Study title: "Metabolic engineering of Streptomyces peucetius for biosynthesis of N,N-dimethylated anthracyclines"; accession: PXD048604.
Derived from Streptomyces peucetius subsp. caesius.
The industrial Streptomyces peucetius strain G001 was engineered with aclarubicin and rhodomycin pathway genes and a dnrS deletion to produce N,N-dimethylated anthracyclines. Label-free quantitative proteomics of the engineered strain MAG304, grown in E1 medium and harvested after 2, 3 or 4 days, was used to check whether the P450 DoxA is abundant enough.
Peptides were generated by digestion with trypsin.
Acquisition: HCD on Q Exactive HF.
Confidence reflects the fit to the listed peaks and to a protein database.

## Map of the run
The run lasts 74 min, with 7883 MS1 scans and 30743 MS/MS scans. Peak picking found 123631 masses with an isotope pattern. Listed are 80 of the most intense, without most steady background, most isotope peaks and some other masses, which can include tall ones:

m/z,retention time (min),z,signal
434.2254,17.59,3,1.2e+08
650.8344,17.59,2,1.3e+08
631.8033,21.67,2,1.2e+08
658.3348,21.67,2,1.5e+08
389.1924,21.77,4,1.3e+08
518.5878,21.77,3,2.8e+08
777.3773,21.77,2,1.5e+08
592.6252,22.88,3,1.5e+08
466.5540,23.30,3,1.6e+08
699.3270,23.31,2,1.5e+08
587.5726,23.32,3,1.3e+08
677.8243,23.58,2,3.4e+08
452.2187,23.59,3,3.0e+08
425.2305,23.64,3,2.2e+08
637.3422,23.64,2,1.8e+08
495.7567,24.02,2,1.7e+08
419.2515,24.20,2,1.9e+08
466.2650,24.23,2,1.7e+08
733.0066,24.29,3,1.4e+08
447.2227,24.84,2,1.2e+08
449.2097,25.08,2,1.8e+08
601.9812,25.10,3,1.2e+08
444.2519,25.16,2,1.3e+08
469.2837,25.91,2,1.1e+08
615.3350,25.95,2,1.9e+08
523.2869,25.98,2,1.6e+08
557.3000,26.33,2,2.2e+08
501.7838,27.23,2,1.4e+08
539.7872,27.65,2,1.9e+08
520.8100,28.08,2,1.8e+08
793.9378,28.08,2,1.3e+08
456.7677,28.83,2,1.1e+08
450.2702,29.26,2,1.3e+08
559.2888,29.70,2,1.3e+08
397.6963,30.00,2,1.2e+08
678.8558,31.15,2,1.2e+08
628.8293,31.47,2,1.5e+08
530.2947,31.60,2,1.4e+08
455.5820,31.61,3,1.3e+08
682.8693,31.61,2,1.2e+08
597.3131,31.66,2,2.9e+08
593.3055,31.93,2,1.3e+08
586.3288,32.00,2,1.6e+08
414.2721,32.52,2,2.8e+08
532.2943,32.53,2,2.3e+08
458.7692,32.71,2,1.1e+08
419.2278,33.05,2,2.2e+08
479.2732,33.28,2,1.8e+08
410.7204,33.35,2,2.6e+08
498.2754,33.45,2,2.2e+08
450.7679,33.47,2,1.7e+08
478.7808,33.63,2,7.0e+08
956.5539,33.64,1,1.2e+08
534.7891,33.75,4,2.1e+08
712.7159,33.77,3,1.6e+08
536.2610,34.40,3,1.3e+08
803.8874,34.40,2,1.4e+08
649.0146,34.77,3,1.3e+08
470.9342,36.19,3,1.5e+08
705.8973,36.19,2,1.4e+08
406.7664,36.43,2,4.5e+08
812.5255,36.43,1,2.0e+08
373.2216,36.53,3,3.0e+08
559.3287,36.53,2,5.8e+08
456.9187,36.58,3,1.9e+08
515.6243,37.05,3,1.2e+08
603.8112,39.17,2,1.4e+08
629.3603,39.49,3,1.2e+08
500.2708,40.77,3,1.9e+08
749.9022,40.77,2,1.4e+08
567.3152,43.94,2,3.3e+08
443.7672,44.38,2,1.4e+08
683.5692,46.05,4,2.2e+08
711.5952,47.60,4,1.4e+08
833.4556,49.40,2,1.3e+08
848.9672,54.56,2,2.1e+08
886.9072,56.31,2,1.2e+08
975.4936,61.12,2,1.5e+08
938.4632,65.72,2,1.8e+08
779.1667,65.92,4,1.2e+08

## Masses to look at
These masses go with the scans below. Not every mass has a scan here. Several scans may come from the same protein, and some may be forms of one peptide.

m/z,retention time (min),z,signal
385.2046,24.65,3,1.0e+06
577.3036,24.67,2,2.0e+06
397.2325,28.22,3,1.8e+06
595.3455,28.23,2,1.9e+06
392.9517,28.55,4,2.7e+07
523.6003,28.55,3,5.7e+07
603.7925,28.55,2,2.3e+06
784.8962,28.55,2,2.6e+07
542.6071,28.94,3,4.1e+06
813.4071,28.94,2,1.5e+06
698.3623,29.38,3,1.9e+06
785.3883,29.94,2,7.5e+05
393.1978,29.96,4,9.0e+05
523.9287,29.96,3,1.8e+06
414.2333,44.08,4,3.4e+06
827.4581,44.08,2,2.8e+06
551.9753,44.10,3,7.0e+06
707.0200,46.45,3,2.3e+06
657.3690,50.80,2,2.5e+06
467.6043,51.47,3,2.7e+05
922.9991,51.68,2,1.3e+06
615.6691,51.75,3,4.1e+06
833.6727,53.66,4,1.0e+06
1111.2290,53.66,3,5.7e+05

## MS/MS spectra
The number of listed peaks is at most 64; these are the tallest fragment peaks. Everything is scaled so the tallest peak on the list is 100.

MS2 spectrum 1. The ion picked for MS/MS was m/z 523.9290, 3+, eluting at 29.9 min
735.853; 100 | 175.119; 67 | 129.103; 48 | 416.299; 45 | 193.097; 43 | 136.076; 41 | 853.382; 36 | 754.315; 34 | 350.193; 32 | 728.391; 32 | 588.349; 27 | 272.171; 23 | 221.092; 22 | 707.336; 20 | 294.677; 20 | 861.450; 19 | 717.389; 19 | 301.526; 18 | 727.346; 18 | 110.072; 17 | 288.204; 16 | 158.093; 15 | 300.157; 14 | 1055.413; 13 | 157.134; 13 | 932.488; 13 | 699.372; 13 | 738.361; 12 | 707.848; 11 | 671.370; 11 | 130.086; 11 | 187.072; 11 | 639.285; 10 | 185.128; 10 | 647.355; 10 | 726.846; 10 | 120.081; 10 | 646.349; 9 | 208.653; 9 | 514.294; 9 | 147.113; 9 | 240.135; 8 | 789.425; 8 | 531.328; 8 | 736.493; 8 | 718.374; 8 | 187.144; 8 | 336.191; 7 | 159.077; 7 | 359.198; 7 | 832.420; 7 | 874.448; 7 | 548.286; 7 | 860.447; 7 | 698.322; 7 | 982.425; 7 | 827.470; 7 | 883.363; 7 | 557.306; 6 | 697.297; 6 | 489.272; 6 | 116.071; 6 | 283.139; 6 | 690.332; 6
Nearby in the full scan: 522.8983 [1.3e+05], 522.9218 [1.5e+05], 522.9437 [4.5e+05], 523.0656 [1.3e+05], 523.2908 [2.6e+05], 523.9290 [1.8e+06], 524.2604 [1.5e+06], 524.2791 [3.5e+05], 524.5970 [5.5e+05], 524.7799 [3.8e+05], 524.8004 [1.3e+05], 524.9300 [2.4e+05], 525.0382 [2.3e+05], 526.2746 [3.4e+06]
What it could be:
#1 VGYRFDDEGN[+0.9840]KIR [confident]
Explained peaks:
175.12  y1
288.20  y2
416.30  y3
208.65  y3++
531.33  y4
588.35  y5
294.68  y5++
717.39  y6
359.20  y6++
832.42  y7
707.34  y11++
735.85  y12++
738.36  b6
853.38  b7
982.43  b8
698.32  b12++
158.09  y1-NH3
514.29  y4-NH3
699.37  y6-H2O
350.19  y6-H2O++
726.85  y12-H2O++
727.35  y12-NH3++
129.10  a2
159.08  internal EG-CO
187.07  internal EG
193.10  internal GY-CO
221.09  internal GY
120.08  Imm-F
136.08  Imm-Y

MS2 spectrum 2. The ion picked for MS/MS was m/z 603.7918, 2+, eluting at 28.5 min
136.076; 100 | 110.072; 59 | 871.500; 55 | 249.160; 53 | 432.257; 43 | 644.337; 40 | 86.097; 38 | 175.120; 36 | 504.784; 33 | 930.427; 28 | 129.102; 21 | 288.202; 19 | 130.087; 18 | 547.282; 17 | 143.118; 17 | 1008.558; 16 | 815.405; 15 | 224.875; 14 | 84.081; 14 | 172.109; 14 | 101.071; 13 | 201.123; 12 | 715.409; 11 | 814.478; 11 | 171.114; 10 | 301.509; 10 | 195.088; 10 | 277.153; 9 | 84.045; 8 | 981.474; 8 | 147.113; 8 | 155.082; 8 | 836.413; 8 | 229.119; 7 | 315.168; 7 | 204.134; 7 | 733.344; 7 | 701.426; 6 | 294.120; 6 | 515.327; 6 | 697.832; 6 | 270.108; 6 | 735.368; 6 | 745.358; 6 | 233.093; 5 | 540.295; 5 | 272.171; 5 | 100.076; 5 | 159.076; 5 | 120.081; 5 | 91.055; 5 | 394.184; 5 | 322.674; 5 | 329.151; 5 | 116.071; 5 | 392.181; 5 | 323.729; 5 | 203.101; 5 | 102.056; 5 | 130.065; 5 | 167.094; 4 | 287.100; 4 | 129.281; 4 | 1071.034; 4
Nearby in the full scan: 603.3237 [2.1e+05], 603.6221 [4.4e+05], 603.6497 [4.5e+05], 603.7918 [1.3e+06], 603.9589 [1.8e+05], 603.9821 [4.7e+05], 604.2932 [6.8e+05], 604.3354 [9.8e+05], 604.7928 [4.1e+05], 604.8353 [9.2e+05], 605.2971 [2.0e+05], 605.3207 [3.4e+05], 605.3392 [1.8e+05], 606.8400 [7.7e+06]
What it could be:
#1 YLDGNPN[+0.9840]GSLR [confident]
Source protein: Phosphoribosylformylglycinamidine synthase subunit PurQ (purQ, A0ABY6I7X8)
Explained peaks:
175.12  y1
288.20  y2
432.26  y4
547.28  y5
644.34  y6
322.67  y6++
815.41  y8
930.43  y9
277.15  b2
392.18  b3
249.16  a2
201.12  internal SL
229.12  internal LD
270.11  internal PN[+0.9840]G
287.10  internal DGN
86.10  Imm-L/I
136.08  Imm-Y

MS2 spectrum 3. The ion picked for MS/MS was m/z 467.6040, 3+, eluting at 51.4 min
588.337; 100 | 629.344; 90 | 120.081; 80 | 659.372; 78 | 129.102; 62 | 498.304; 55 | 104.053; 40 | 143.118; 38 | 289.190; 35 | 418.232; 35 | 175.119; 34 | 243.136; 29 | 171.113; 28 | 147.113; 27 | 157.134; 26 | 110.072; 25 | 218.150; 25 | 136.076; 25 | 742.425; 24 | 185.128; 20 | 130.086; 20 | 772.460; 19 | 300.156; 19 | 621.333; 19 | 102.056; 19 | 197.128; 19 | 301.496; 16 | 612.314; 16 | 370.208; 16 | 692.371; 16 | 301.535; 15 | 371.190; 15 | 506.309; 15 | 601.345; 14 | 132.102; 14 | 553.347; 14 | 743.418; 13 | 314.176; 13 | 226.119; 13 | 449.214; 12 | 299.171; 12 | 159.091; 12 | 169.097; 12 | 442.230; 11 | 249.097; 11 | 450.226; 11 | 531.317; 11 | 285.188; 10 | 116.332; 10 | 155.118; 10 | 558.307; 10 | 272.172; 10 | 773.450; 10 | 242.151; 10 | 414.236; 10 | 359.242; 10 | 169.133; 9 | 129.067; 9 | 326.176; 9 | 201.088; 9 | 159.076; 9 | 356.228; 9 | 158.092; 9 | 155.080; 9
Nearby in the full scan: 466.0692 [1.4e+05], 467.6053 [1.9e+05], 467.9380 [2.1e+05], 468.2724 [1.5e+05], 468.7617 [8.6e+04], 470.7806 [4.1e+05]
What it could be:
#1 KNALAMLAGIEAAK [confident]
Source protein: DNA ligase (ligA, A0ABY6IFE1)
Explained peaks:
147.11  y1
218.15  y2
289.19  y3
418.23  y4
531.32  y5
588.34  y6
659.37  y7
772.46  y8
498.30  b5
629.34  b6
742.43  b7
129.10  y1-H2O
130.09  y1-NH3
226.12  b2-NH3
612.31  b6-NH3
129.07  internal AG
143.12  internal GI-CO
157.13  internal AL-CO
171.11  internal GI
185.13  internal AL
201.09  internal EA
242.15  internal LAG
243.14  internal IE
299.17  internal NAL
300.16  internal GIE
370.21  internal NALA
371.19  internal AGIE
102.06  Imm-E
104.05  Imm-M

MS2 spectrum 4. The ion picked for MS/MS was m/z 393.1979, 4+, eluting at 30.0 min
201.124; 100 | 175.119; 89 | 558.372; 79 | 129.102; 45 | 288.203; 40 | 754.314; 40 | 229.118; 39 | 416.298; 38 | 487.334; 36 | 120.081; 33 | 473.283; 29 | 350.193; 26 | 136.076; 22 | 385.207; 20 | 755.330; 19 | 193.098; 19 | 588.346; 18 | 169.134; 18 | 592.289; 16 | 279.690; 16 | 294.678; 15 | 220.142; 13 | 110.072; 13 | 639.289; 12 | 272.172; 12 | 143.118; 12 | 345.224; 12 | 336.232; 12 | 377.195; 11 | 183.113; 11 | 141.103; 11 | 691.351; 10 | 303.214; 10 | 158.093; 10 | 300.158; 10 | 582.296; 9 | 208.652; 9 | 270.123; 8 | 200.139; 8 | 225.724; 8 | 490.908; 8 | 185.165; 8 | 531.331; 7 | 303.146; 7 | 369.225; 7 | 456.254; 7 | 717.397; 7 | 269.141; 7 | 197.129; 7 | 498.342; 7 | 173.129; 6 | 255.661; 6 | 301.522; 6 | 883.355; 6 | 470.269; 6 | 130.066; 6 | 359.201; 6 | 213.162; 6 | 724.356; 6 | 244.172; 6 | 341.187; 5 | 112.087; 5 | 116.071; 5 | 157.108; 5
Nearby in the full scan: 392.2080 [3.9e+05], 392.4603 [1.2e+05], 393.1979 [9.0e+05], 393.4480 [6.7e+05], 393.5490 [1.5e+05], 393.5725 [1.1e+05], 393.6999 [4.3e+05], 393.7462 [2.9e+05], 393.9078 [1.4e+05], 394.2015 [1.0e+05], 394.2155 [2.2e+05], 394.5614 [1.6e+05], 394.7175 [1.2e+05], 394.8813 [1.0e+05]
The same neutral mass as scan 1, at another charge and at about the same time. The peaks in common include scan 1's y2, y3, y3++, y4, y5, y5++, y6 and y6++.
What it could be:
#1 VGYRFDDEGN[+0.9840]KIR [confident]
Explained peaks:
175.12  y1
288.20  y2
416.30  y3
208.65  y3++
531.33  y4
588.35  y5
294.68  y5++
717.40  y6
359.20  y6++
490.91  y12+++
157.11  y1-H2O
158.09  y1-NH3
200.14  y3-NH3++
350.19  y6-H2O++
129.10  a2
377.20  internal GYR
112.09  Imm-R-NH3
120.08  Imm-F
136.08  Imm-Y

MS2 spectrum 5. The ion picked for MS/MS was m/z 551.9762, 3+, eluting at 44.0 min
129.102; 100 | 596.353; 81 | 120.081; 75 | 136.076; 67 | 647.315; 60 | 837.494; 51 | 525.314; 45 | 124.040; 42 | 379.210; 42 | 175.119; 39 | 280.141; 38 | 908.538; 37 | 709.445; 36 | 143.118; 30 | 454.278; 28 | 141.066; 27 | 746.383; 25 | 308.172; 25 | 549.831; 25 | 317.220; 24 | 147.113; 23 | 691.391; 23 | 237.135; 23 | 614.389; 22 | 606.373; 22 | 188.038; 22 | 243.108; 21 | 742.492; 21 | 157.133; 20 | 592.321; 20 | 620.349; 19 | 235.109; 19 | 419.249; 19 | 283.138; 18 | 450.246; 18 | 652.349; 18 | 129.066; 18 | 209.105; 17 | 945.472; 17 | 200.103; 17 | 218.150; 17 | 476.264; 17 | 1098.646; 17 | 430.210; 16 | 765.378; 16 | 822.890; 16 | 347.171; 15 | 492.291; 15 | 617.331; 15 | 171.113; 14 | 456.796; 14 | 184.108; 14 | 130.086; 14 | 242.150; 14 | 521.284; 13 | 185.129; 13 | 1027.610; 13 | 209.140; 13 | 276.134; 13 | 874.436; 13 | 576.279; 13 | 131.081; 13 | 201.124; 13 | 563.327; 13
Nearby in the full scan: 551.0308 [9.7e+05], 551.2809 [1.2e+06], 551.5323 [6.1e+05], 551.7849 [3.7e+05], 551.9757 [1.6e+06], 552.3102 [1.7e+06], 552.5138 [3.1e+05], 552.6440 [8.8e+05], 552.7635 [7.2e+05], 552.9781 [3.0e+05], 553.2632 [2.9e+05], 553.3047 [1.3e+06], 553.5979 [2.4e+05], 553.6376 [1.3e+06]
What it could be:
#1 GDKFQAVAGALAAHVAK [confident]
Explained peaks:
147.11  y1
218.15  y2
317.22  y3
454.28  y4
525.31  y5
596.35  y6
709.45  y7
837.49  y9
419.25  y9++
908.54  y10
576.28  b5
647.32  b6
746.38  b7
874.44  b9
945.47  b10
129.10  y1-H2O
130.09  y1-NH3
201.12  y2-NH3
283.14  b3-H2O
430.21  b4-H2O
200.10  internal AGA
242.15  internal AVA
280.14  internal AAH
308.17  internal AHV
347.17  internal FQA
379.21  internal AAHV
120.08  Imm-F

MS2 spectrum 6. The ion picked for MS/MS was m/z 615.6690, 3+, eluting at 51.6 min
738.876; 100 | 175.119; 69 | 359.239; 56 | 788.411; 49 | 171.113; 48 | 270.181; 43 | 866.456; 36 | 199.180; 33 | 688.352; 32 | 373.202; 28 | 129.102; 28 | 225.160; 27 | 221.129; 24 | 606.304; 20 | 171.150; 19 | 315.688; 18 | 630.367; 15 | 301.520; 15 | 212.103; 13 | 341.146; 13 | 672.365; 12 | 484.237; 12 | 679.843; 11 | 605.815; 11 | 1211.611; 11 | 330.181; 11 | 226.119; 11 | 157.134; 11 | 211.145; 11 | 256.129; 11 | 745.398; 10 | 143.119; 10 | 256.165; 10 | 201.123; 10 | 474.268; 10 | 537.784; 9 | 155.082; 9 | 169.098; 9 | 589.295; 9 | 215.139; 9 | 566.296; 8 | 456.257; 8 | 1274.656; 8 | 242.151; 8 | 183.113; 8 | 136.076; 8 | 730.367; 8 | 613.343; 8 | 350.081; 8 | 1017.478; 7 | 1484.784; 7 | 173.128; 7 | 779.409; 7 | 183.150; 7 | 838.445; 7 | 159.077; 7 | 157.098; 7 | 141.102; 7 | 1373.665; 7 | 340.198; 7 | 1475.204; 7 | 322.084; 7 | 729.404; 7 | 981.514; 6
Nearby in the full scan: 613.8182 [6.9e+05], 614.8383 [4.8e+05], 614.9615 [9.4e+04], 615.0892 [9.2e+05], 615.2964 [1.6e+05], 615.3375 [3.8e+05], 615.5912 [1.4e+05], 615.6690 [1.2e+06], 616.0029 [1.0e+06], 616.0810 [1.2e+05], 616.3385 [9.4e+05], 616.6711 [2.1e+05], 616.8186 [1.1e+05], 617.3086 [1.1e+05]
What it could be:
#1 IGVVTFPGTLDDRDALR [confident]
Source protein: Phosphoribosylformylglycinamidine synthase subunit PurQ (purQ, A0ABY6I7X8)
Explained peaks:
175.12  y1
359.24  y3
474.27  y4
630.37  y5
315.69  y5++
745.40  y6
373.20  y6++
537.78  y9++
566.30  y10++
688.35  y12++
738.88  y13++
788.41  y14++
866.46  y16++
171.11  b2
270.18  b3
456.26  y4-H2O
613.34  y5-NH3
1211.61  y11-NH3
605.82  y11-H2O++
606.30  y11-NH3++
679.84  y12-NH3++
730.37  y13-NH3++
143.12  a2
129.10  internal GV-CO
155.08  internal PG
157.10  internal GV
159.08  internal GT
173.13  internal VT-CO
183.11  internal VT-H2O
201.12  internal VT
215.14  internal TL
256.13  internal PGT
256.17  internal GVV
484.24  internal PGTLD

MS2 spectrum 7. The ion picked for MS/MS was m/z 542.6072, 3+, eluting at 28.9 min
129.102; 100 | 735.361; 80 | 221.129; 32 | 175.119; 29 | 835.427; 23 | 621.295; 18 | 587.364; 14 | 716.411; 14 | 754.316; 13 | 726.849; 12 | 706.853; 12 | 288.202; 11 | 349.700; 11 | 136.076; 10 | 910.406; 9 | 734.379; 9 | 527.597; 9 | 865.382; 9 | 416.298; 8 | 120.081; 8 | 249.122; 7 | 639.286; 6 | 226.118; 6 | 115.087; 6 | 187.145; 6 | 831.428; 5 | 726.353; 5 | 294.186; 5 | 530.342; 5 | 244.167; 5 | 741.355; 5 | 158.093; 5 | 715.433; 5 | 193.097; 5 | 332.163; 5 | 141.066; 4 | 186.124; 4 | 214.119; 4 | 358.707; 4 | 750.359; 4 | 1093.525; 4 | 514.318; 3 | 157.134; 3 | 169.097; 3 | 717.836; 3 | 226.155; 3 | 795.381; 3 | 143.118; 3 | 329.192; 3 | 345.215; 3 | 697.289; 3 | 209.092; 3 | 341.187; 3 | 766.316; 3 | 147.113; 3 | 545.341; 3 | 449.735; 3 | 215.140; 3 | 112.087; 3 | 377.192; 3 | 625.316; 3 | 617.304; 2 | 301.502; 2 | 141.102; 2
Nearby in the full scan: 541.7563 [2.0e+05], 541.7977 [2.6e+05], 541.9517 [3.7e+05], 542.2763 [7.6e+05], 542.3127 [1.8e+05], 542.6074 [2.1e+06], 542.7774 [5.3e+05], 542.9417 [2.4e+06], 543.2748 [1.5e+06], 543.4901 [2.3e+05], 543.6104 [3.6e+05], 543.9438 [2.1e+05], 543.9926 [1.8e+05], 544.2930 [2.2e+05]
Compared with scan 1, the neutral mass is about 56.03 Da heavier. Recurring here: scan 1's y1, y2 and y3. Moved by the same mass, divided by the ion's charge: scan 1's b12++ to 726.35, y4 to 587.36 (y5 here), y11++ to 735.36 (y12++ here).
What it could be:
#1 [+57.0215]-VGYRFDDEGNKIR [fairly confident]
Explained peaks:
175.12  y1
288.20  y2
416.30  y3
530.34  y4
587.36  y5
294.19  y5++
716.41  y6
358.71  y6++
831.43  y7
1093.53  y9
625.32  y10++
706.85  y11++
735.36  y12++
214.12  b2
795.38  b6
910.41  b7
726.35  b12++
158.09  y1-NH3
349.70  y6-H2O++
726.85  y12-NH3++
332.16  b5-NH3++
717.84  b12-NH3++
129.10  a1
186.12  a2
377.19  internal GYR
112.09  Imm-R-NH3
120.08  Imm-F
136.08  Imm-Y

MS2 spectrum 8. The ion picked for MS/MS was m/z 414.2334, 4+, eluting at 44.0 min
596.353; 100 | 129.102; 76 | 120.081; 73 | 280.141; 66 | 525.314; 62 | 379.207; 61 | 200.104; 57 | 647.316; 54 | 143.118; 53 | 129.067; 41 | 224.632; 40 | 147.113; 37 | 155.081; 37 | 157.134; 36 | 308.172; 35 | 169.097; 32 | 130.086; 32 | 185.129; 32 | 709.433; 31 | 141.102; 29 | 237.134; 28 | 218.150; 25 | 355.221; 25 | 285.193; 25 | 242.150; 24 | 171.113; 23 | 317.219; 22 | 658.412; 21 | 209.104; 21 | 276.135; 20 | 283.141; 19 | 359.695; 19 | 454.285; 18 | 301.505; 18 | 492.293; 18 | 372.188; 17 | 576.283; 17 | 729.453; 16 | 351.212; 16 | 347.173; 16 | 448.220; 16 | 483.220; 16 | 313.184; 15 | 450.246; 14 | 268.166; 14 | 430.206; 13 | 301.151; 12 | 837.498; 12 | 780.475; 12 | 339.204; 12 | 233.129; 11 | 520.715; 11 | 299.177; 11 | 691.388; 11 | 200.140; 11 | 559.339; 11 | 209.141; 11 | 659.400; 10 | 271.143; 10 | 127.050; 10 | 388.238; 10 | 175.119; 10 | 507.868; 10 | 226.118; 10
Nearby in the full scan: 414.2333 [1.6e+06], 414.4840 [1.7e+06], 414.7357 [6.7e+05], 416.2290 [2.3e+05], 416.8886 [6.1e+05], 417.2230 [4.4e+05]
Same neutral mass as scan 5, in a different charge state and at about the same time. Recurring here: scan 5's b6, y1, y2, y3, y5, y6, y7 and y9.
What it could be:
#1 GDKFQAVAGALAAHVAK [confident]
Explained peaks:
147.11  y1
218.15  y2
317.22  y3
525.31  y5
596.35  y6
709.43  y7
355.22  y7++
780.48  y8
837.50  y9
301.15  b3
448.22  b4
576.28  b5
647.32  b6
129.10  y1-H2O
130.09  y1-NH3
200.14  y2-H2O
283.14  b3-H2O
430.21  b4-H2O
200.10  internal AGA
242.15  internal AVA
280.14  internal AAH
308.17  internal AHV
347.17  internal FQA
379.21  internal AAHV
120.08  Imm-F

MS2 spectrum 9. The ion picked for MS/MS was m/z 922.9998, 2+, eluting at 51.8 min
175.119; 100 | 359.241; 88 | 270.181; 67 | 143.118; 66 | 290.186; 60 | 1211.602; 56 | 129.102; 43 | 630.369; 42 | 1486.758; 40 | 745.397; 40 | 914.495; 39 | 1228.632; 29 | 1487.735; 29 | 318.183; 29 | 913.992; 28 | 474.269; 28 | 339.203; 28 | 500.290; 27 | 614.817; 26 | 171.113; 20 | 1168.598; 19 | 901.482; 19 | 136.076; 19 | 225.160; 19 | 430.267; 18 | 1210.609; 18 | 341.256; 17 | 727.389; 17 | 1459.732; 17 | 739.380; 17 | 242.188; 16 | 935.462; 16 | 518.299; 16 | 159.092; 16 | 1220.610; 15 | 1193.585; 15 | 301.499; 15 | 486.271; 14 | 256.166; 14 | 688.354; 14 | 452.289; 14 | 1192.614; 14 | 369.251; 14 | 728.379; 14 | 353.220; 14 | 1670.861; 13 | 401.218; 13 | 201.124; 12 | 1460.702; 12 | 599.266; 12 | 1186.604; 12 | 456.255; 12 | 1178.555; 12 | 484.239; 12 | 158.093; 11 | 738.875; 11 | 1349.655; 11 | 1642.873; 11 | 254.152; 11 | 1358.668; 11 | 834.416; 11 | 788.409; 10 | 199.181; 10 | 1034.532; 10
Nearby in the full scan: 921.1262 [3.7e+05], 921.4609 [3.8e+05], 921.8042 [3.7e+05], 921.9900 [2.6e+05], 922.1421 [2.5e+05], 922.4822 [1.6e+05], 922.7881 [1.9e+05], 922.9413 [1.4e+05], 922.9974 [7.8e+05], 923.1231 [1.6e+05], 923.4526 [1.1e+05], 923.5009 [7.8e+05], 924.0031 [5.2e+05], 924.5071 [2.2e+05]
Same neutral mass as scan 6, in a different charge state and at about the same time. Recurring here: that scan's y1, y3, y4, y5, y6, y12++, y13++ and y14++.
What it could be:
#1 IGVVTFPGTLDDRDALR [confident]
Source protein: Phosphoribosylformylglycinamidine synthase subunit PurQ (purQ, A0ABY6I7X8)
Explained peaks:
175.12  y1
359.24  y3
474.27  y4
630.37  y5
745.40  y6
1228.63  y11
614.82  y11++
688.35  y12++
738.88  y13++
788.41  y14++
171.11  b2
270.18  b3
369.25  b4
1486.76  b14
158.09  y1-NH3
456.26  y4-H2O
727.39  y6-H2O
1210.61  y11-H2O
1211.60  y11-NH3
1358.67  y12-NH3
1459.73  y13-NH3
452.29  b5-H2O
143.12  a2
242.19  a3
341.26  a4
913.99  precursor-H2O++
201.12  internal VT
256.17  internal GVV
484.24  internal PGTLD
599.27  internal PGTLDD
739.38  y13++ 13C
914.50  precursor-H2O++ 13C

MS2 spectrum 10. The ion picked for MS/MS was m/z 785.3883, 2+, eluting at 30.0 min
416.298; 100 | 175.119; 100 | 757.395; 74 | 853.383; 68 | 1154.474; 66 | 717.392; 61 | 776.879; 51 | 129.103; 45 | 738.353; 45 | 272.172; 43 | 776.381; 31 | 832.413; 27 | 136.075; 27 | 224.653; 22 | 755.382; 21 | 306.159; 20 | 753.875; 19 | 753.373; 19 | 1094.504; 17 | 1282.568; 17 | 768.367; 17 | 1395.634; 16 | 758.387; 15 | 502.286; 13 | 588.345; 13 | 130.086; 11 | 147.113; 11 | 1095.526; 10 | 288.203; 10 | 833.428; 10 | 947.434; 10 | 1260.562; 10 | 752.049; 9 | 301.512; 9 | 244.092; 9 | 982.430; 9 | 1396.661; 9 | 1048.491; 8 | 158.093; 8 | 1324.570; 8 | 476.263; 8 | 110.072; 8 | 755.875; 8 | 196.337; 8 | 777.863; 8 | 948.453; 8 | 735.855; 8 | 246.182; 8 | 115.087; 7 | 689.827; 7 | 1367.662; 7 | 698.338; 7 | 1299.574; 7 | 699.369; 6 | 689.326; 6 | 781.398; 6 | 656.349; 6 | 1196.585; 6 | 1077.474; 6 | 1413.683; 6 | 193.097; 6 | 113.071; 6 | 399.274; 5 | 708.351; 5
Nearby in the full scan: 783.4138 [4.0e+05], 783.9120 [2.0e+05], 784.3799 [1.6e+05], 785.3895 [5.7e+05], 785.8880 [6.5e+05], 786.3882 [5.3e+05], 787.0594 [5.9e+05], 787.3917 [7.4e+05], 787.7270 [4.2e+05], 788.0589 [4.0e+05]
The same neutral mass as scan 4, at another charge and at about the same time. The peaks in common include that scan's y1, y2, y3, y5 and y6.
What it could be:
#1 VGYRFDDEGN[+0.9840]KIR [confident]
Explained peaks:
175.12  y1
288.20  y2
416.30  y3
588.35  y5
717.39  y6
832.41  y7
947.43  y8
1094.50  y9
1413.68  y11
735.86  y12++
476.26  b4
738.35  b6
853.38  b7
982.43  b8
1154.47  b10
1282.57  b11
1395.63  b12
698.34  b12++
158.09  y1-NH3
399.27  y3-NH3
699.37  y6-H2O
1077.47  y9-NH3
1396.66  y11-NH3
689.33  b12-H2O++
689.83  b12-NH3++
129.10  a2
1367.66  a12
776.38  precursor-H2O++
776.88  precursor-NH3++
136.08  Imm-Y

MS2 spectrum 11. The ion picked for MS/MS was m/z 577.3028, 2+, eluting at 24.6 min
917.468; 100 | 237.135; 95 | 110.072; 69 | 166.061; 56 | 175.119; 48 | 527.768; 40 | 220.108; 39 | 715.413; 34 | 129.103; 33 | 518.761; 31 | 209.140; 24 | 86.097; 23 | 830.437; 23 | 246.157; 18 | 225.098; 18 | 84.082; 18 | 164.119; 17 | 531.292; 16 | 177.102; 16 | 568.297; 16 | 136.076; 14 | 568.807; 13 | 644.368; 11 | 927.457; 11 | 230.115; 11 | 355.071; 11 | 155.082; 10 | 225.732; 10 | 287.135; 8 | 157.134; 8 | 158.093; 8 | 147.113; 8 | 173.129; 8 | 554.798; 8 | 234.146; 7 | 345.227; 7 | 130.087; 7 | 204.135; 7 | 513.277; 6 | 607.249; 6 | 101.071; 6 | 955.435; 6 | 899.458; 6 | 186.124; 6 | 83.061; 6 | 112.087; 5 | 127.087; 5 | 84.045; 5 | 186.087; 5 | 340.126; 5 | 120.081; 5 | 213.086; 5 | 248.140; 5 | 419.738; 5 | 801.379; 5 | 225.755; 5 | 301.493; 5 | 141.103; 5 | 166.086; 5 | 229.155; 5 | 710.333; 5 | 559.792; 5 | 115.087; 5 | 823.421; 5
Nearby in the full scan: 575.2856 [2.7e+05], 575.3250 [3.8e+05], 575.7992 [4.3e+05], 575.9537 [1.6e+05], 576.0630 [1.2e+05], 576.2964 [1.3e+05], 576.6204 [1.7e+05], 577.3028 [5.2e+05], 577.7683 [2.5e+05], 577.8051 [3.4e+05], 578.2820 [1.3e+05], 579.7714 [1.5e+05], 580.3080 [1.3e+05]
What it could be:
#1 VHSDALGEVAR [confident]
Source protein: methylmalonate-semialdehyde dehydrogenase (CoA acylating) (mmsA, A0ABY6I621)
Explained peaks:
175.12  y1
246.16  y2
345.23  y3
531.29  y5
644.37  y6
715.41  y7
830.44  y8
917.47  y9
527.77  y10++
237.14  b2
158.09  y1-NH3
513.28  y5-H2O
899.46  y9-H2O
518.76  y10-H2O++
209.14  a2
568.30  precursor-H2O++
225.10  internal HS
340.13  internal HSD
84.05  Imm-E-H2O
86.10  Imm-L/I
110.07  Imm-H
112.09  Imm-R-NH3

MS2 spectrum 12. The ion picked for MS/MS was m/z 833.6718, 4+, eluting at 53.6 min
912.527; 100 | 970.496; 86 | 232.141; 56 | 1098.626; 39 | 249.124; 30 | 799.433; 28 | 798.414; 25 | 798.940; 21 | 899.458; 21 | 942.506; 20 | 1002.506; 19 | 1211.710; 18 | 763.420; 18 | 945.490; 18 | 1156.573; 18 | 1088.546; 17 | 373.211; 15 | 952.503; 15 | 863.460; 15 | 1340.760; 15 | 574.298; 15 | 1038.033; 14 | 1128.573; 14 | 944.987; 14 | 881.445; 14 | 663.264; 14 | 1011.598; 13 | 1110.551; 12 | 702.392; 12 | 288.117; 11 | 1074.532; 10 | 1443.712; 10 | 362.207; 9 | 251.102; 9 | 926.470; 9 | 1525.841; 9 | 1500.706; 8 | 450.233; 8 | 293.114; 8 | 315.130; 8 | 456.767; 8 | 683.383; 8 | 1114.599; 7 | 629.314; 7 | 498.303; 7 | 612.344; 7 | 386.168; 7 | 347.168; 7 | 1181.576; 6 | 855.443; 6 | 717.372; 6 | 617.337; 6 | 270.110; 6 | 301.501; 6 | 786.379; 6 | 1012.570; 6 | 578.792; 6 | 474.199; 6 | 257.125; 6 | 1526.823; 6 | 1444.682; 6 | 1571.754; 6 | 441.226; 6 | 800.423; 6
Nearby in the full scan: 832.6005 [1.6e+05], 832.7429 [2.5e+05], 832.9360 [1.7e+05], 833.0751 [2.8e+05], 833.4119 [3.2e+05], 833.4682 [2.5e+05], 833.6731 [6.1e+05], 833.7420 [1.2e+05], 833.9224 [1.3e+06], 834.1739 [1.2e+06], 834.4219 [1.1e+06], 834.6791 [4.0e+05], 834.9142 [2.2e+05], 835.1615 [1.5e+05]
What it could be:
#1 LRVENADTAWTADYEAGQEISVPLKNIDGR [confident]
Source protein: Phosphoribosylformylglycinamidine synthase subunit PurQ (purQ, A0ABY6I7X8)
Explained peaks:
232.14  y2
347.17  y3
574.30  y5
702.39  y6
912.53  y8
456.77  y8++
1011.60  y9
1098.63  y10
1211.71  y11
1340.76  y12
1525.84  y14
763.42  y14++
798.94  y15++
863.46  y16++
944.99  y17++
1002.51  y18++
1038.03  y19++
1088.55  y20++
1181.58  y21++
498.30  b4
612.34  b5
683.38  b6
798.41  b7
899.46  b8
450.23  b8++
970.50  b9
1156.57  b10
578.79  b10++
629.31  b11++
881.45  b8-H2O
441.23  b8-H2O++
942.51  a9
257.13  internal AGQ
270.11  internal ADT-H2O
288.12  internal ADT
293.11  internal YE
315.13  internal ENA
386.17  internal EAGQ
474.20  internal DTAW
945.49  y17++ 13C

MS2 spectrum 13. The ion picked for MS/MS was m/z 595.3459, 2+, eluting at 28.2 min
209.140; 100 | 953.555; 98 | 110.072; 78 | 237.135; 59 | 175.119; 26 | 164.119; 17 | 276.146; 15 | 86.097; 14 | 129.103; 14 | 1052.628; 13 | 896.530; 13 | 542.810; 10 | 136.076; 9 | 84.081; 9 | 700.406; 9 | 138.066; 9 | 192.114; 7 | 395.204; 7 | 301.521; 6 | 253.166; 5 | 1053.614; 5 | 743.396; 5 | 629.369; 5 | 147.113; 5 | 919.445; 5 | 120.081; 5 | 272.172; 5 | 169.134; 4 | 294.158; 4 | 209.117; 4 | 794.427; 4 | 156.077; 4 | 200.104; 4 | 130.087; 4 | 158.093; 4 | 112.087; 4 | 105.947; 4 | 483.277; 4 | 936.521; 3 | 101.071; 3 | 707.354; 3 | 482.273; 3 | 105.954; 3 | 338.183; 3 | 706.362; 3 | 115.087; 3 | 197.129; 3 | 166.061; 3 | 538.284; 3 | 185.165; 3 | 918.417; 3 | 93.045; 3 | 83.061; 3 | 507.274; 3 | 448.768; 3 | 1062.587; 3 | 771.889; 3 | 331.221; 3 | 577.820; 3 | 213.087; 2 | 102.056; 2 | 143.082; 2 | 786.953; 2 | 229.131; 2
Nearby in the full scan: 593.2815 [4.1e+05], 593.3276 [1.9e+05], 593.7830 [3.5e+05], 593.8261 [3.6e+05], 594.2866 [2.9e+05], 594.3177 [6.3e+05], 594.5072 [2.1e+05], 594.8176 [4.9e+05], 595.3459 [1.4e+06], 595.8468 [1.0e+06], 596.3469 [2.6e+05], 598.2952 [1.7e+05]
What it could be:
#1 HVGPVAAQALAR [confident]
Source protein: DNA ligase (ligA, A0ABY6IFE1)
Explained peaks:
175.12  y1
629.37  y6
700.41  y7
896.53  y9
448.77  y9++
953.56  y10
1052.63  y11
237.14  b2
294.16  b3
158.09  y1-NH3
229.13  y2-NH3
936.52  y10-NH3
276.15  b3-H2O
743.40  b8-NH3
209.14  a2
115.09  internal AA-CO
143.08  internal AA
169.13  internal PV-CO
197.13  internal PV
200.10  internal AQ
86.10  Imm-L/I
101.07  Imm-Q
110.07  Imm-H
112.09  Imm-R-NH3

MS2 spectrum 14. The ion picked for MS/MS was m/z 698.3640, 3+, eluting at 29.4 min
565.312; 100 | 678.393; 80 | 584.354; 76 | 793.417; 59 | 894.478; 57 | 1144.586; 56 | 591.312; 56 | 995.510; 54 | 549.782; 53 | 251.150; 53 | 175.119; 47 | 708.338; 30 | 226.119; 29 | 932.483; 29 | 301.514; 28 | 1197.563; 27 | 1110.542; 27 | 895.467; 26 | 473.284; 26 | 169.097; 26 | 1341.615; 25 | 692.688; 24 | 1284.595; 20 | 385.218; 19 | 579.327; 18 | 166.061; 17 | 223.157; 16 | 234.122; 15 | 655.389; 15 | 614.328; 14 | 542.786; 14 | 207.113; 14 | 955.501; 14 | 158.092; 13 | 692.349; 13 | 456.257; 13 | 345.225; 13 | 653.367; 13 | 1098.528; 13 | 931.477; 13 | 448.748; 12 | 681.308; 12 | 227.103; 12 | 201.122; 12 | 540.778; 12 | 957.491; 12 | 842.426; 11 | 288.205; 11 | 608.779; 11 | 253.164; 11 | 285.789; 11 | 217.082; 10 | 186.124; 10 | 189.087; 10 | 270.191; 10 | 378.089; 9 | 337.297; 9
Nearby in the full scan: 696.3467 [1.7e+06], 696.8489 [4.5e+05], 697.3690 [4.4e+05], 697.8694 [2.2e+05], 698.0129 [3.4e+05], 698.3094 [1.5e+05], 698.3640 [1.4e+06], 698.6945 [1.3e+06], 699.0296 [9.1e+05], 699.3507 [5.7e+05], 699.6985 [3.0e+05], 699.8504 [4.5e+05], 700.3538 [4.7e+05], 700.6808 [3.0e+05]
What it could be:
#1 LRDAKPAGSSDTTDLGYAVR [confident]
Source protein: TldD/PmbA family protein (OGH68_07895, A0ABY6I3C1)
Explained peaks:
175.12  y1
345.23  y3
565.31  y5
678.39  y6
793.42  y7
894.48  y8
995.51  y9
1110.54  y10
1197.56  y11
1284.60  y12
1341.62  y13
270.19  b2
385.22  b3
456.26  b4
584.35  b5
448.75  b9++
549.78  b11++
708.34  b14++
158.09  y1-NH3
253.16  b2-NH3
540.78  b11-H2O++
692.35  precursor-H2O+++
692.69  precursor-NH3+++
169.10  internal PA
189.09  internal DT-CO
217.08  internal DT
226.12  internal PAG

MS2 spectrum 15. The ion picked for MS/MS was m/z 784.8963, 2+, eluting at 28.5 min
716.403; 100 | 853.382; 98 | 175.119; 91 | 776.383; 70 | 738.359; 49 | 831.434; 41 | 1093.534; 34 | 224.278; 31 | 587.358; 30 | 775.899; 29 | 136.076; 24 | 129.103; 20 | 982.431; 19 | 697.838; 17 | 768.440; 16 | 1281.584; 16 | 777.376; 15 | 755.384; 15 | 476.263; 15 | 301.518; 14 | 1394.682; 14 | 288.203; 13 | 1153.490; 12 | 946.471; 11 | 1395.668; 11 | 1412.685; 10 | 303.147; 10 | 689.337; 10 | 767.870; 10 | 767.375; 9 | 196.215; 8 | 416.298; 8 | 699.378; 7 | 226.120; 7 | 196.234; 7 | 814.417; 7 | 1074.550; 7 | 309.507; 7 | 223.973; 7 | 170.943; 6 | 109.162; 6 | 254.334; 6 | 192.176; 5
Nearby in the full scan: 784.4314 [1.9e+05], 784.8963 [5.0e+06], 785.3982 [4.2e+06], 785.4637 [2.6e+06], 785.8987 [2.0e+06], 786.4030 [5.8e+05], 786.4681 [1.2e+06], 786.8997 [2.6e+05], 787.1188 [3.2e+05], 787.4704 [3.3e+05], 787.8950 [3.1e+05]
Against scan 7, the neutral mass is about 57.02 Da lighter. The peaks in common include that scan's y1, y2, y3, y5, y6, y7 and y9. Moved by the same mass, divided by the ion's charge: that scan's b6 to 738.36, b7 to 853.38, b12++ to 697.84.
What it could be:
#1 VGYRFDDEGNKIR [confident]
Explained peaks:
175.12  y1
288.20  y2
416.30  y3
587.36  y5
716.40  y6
831.43  y7
946.47  y8
1093.53  y9
1412.69  y11
476.26  b4
738.36  b6
853.38  b7
982.43  b8
1153.49  b10
1281.58  b11
1394.68  b12
697.84  b12++
699.38  y6-NH3
814.42  y7-NH3
1395.67  y11-NH3
689.34  b12-NH3++
129.10  a2
775.90  precursor-H2O++
776.38  precursor-NH3++
136.08  Imm-Y

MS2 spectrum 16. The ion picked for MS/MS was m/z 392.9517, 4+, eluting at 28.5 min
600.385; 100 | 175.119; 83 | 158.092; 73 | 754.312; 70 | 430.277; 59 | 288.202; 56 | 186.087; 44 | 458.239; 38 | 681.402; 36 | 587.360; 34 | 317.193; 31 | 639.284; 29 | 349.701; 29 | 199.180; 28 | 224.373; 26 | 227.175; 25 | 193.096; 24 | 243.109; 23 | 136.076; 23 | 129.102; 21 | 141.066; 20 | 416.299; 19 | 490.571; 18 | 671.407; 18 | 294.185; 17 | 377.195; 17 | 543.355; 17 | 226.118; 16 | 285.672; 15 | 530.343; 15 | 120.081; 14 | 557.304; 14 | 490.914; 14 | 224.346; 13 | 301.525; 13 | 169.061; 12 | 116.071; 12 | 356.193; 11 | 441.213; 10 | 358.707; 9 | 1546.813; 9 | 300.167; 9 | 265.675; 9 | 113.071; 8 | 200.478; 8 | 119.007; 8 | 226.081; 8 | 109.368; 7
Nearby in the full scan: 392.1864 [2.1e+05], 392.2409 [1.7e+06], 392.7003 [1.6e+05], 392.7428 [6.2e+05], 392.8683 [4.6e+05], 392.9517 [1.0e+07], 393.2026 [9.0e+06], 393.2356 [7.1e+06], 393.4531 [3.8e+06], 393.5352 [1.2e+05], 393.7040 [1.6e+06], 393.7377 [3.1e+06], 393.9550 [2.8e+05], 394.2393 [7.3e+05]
The same neutral mass as scan 15, in a different charge state and at about the same time. Shared peaks include scan 15's y1, y2, y3 and y5.
What it could be:
#1 VGYRFDDEGNKIR [confident]
Explained peaks:
175.12  y1
288.20  y2
416.30  y3
530.34  y4
265.68  y4++
587.36  y5
294.19  y5++
358.71  y6++
490.57  y12+++
158.09  y1-NH3
285.67  y5-NH3++
349.70  y6-H2O++
129.10  a2
300.17  internal GNK
377.20  internal GYR
120.08  Imm-F
136.08  Imm-Y
Probably mixed in: NAGLLAAR, 2+, precursor 393.24. Ions: b2 186.09, b3 243.11, y3 317.19, b4 356.19, y4 430.28, y6 600.39

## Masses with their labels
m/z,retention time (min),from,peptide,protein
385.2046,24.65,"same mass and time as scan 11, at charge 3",VHSDALGEVAR,mmsA
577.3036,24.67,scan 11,VHSDALGEVAR,mmsA
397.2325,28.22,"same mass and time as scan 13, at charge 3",HVGPVAAQALAR,ligA
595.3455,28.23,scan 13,HVGPVAAQALAR,ligA
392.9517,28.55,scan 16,VGYRFDDEGNKIR,-
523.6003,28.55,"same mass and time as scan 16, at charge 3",VGYRFDDEGNKIR,-
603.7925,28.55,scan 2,YLDGNPN[+0.9840]GSLR,purQ
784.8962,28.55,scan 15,VGYRFDDEGNKIR,-
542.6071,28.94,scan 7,[+57.0215]-VGYRFDDEGNKIR,-
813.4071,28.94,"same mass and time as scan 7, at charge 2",[+57.0215]-VGYRFDDEGNKIR,-
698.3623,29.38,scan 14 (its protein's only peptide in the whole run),LRDAKPAGSSDTTDLGYAVR,TldD/PmbA family protein (A0ABY6I3C1) (rests on one peptide)
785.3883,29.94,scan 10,VGYRFDDEGN[+0.9840]KIR,-
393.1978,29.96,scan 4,VGYRFDDEGN[+0.9840]KIR,-
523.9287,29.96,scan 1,VGYRFDDEGN[+0.9840]KIR,-
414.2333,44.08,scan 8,GDKFQAVAGALAAHVAK,-
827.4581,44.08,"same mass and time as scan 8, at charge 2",GDKFQAVAGALAAHVAK,-
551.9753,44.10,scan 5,GDKFQAVAGALAAHVAK,-
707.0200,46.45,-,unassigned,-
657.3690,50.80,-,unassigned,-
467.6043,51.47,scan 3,KNALAMLAGIEAAK,ligA
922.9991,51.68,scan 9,IGVVTFPGTLDDRDALR,purQ
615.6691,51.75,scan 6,IGVVTFPGTLDDRDALR,purQ
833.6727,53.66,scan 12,LRVENADTAWTADYEAGQEISVPLKNIDGR,purQ
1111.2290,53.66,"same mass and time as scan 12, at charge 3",LRVENADTAWTADYEAGQEISVPLKNIDGR,purQ

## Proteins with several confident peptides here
- Scans 2, 6, 9 and 12: 3 peptides of Phosphoribosylformylglycinamidine synthase subunit PurQ (purQ, A0ABY6I7X8). These scans cover residues 5-21, 118-147 and 168-178 of its 226 residues.
- Scans 3 and 13: 2 peptides of DNA ligase (ligA, A0ABY6IFE1). These scans cover residues 534-547 and 562-573 of its 726 residues.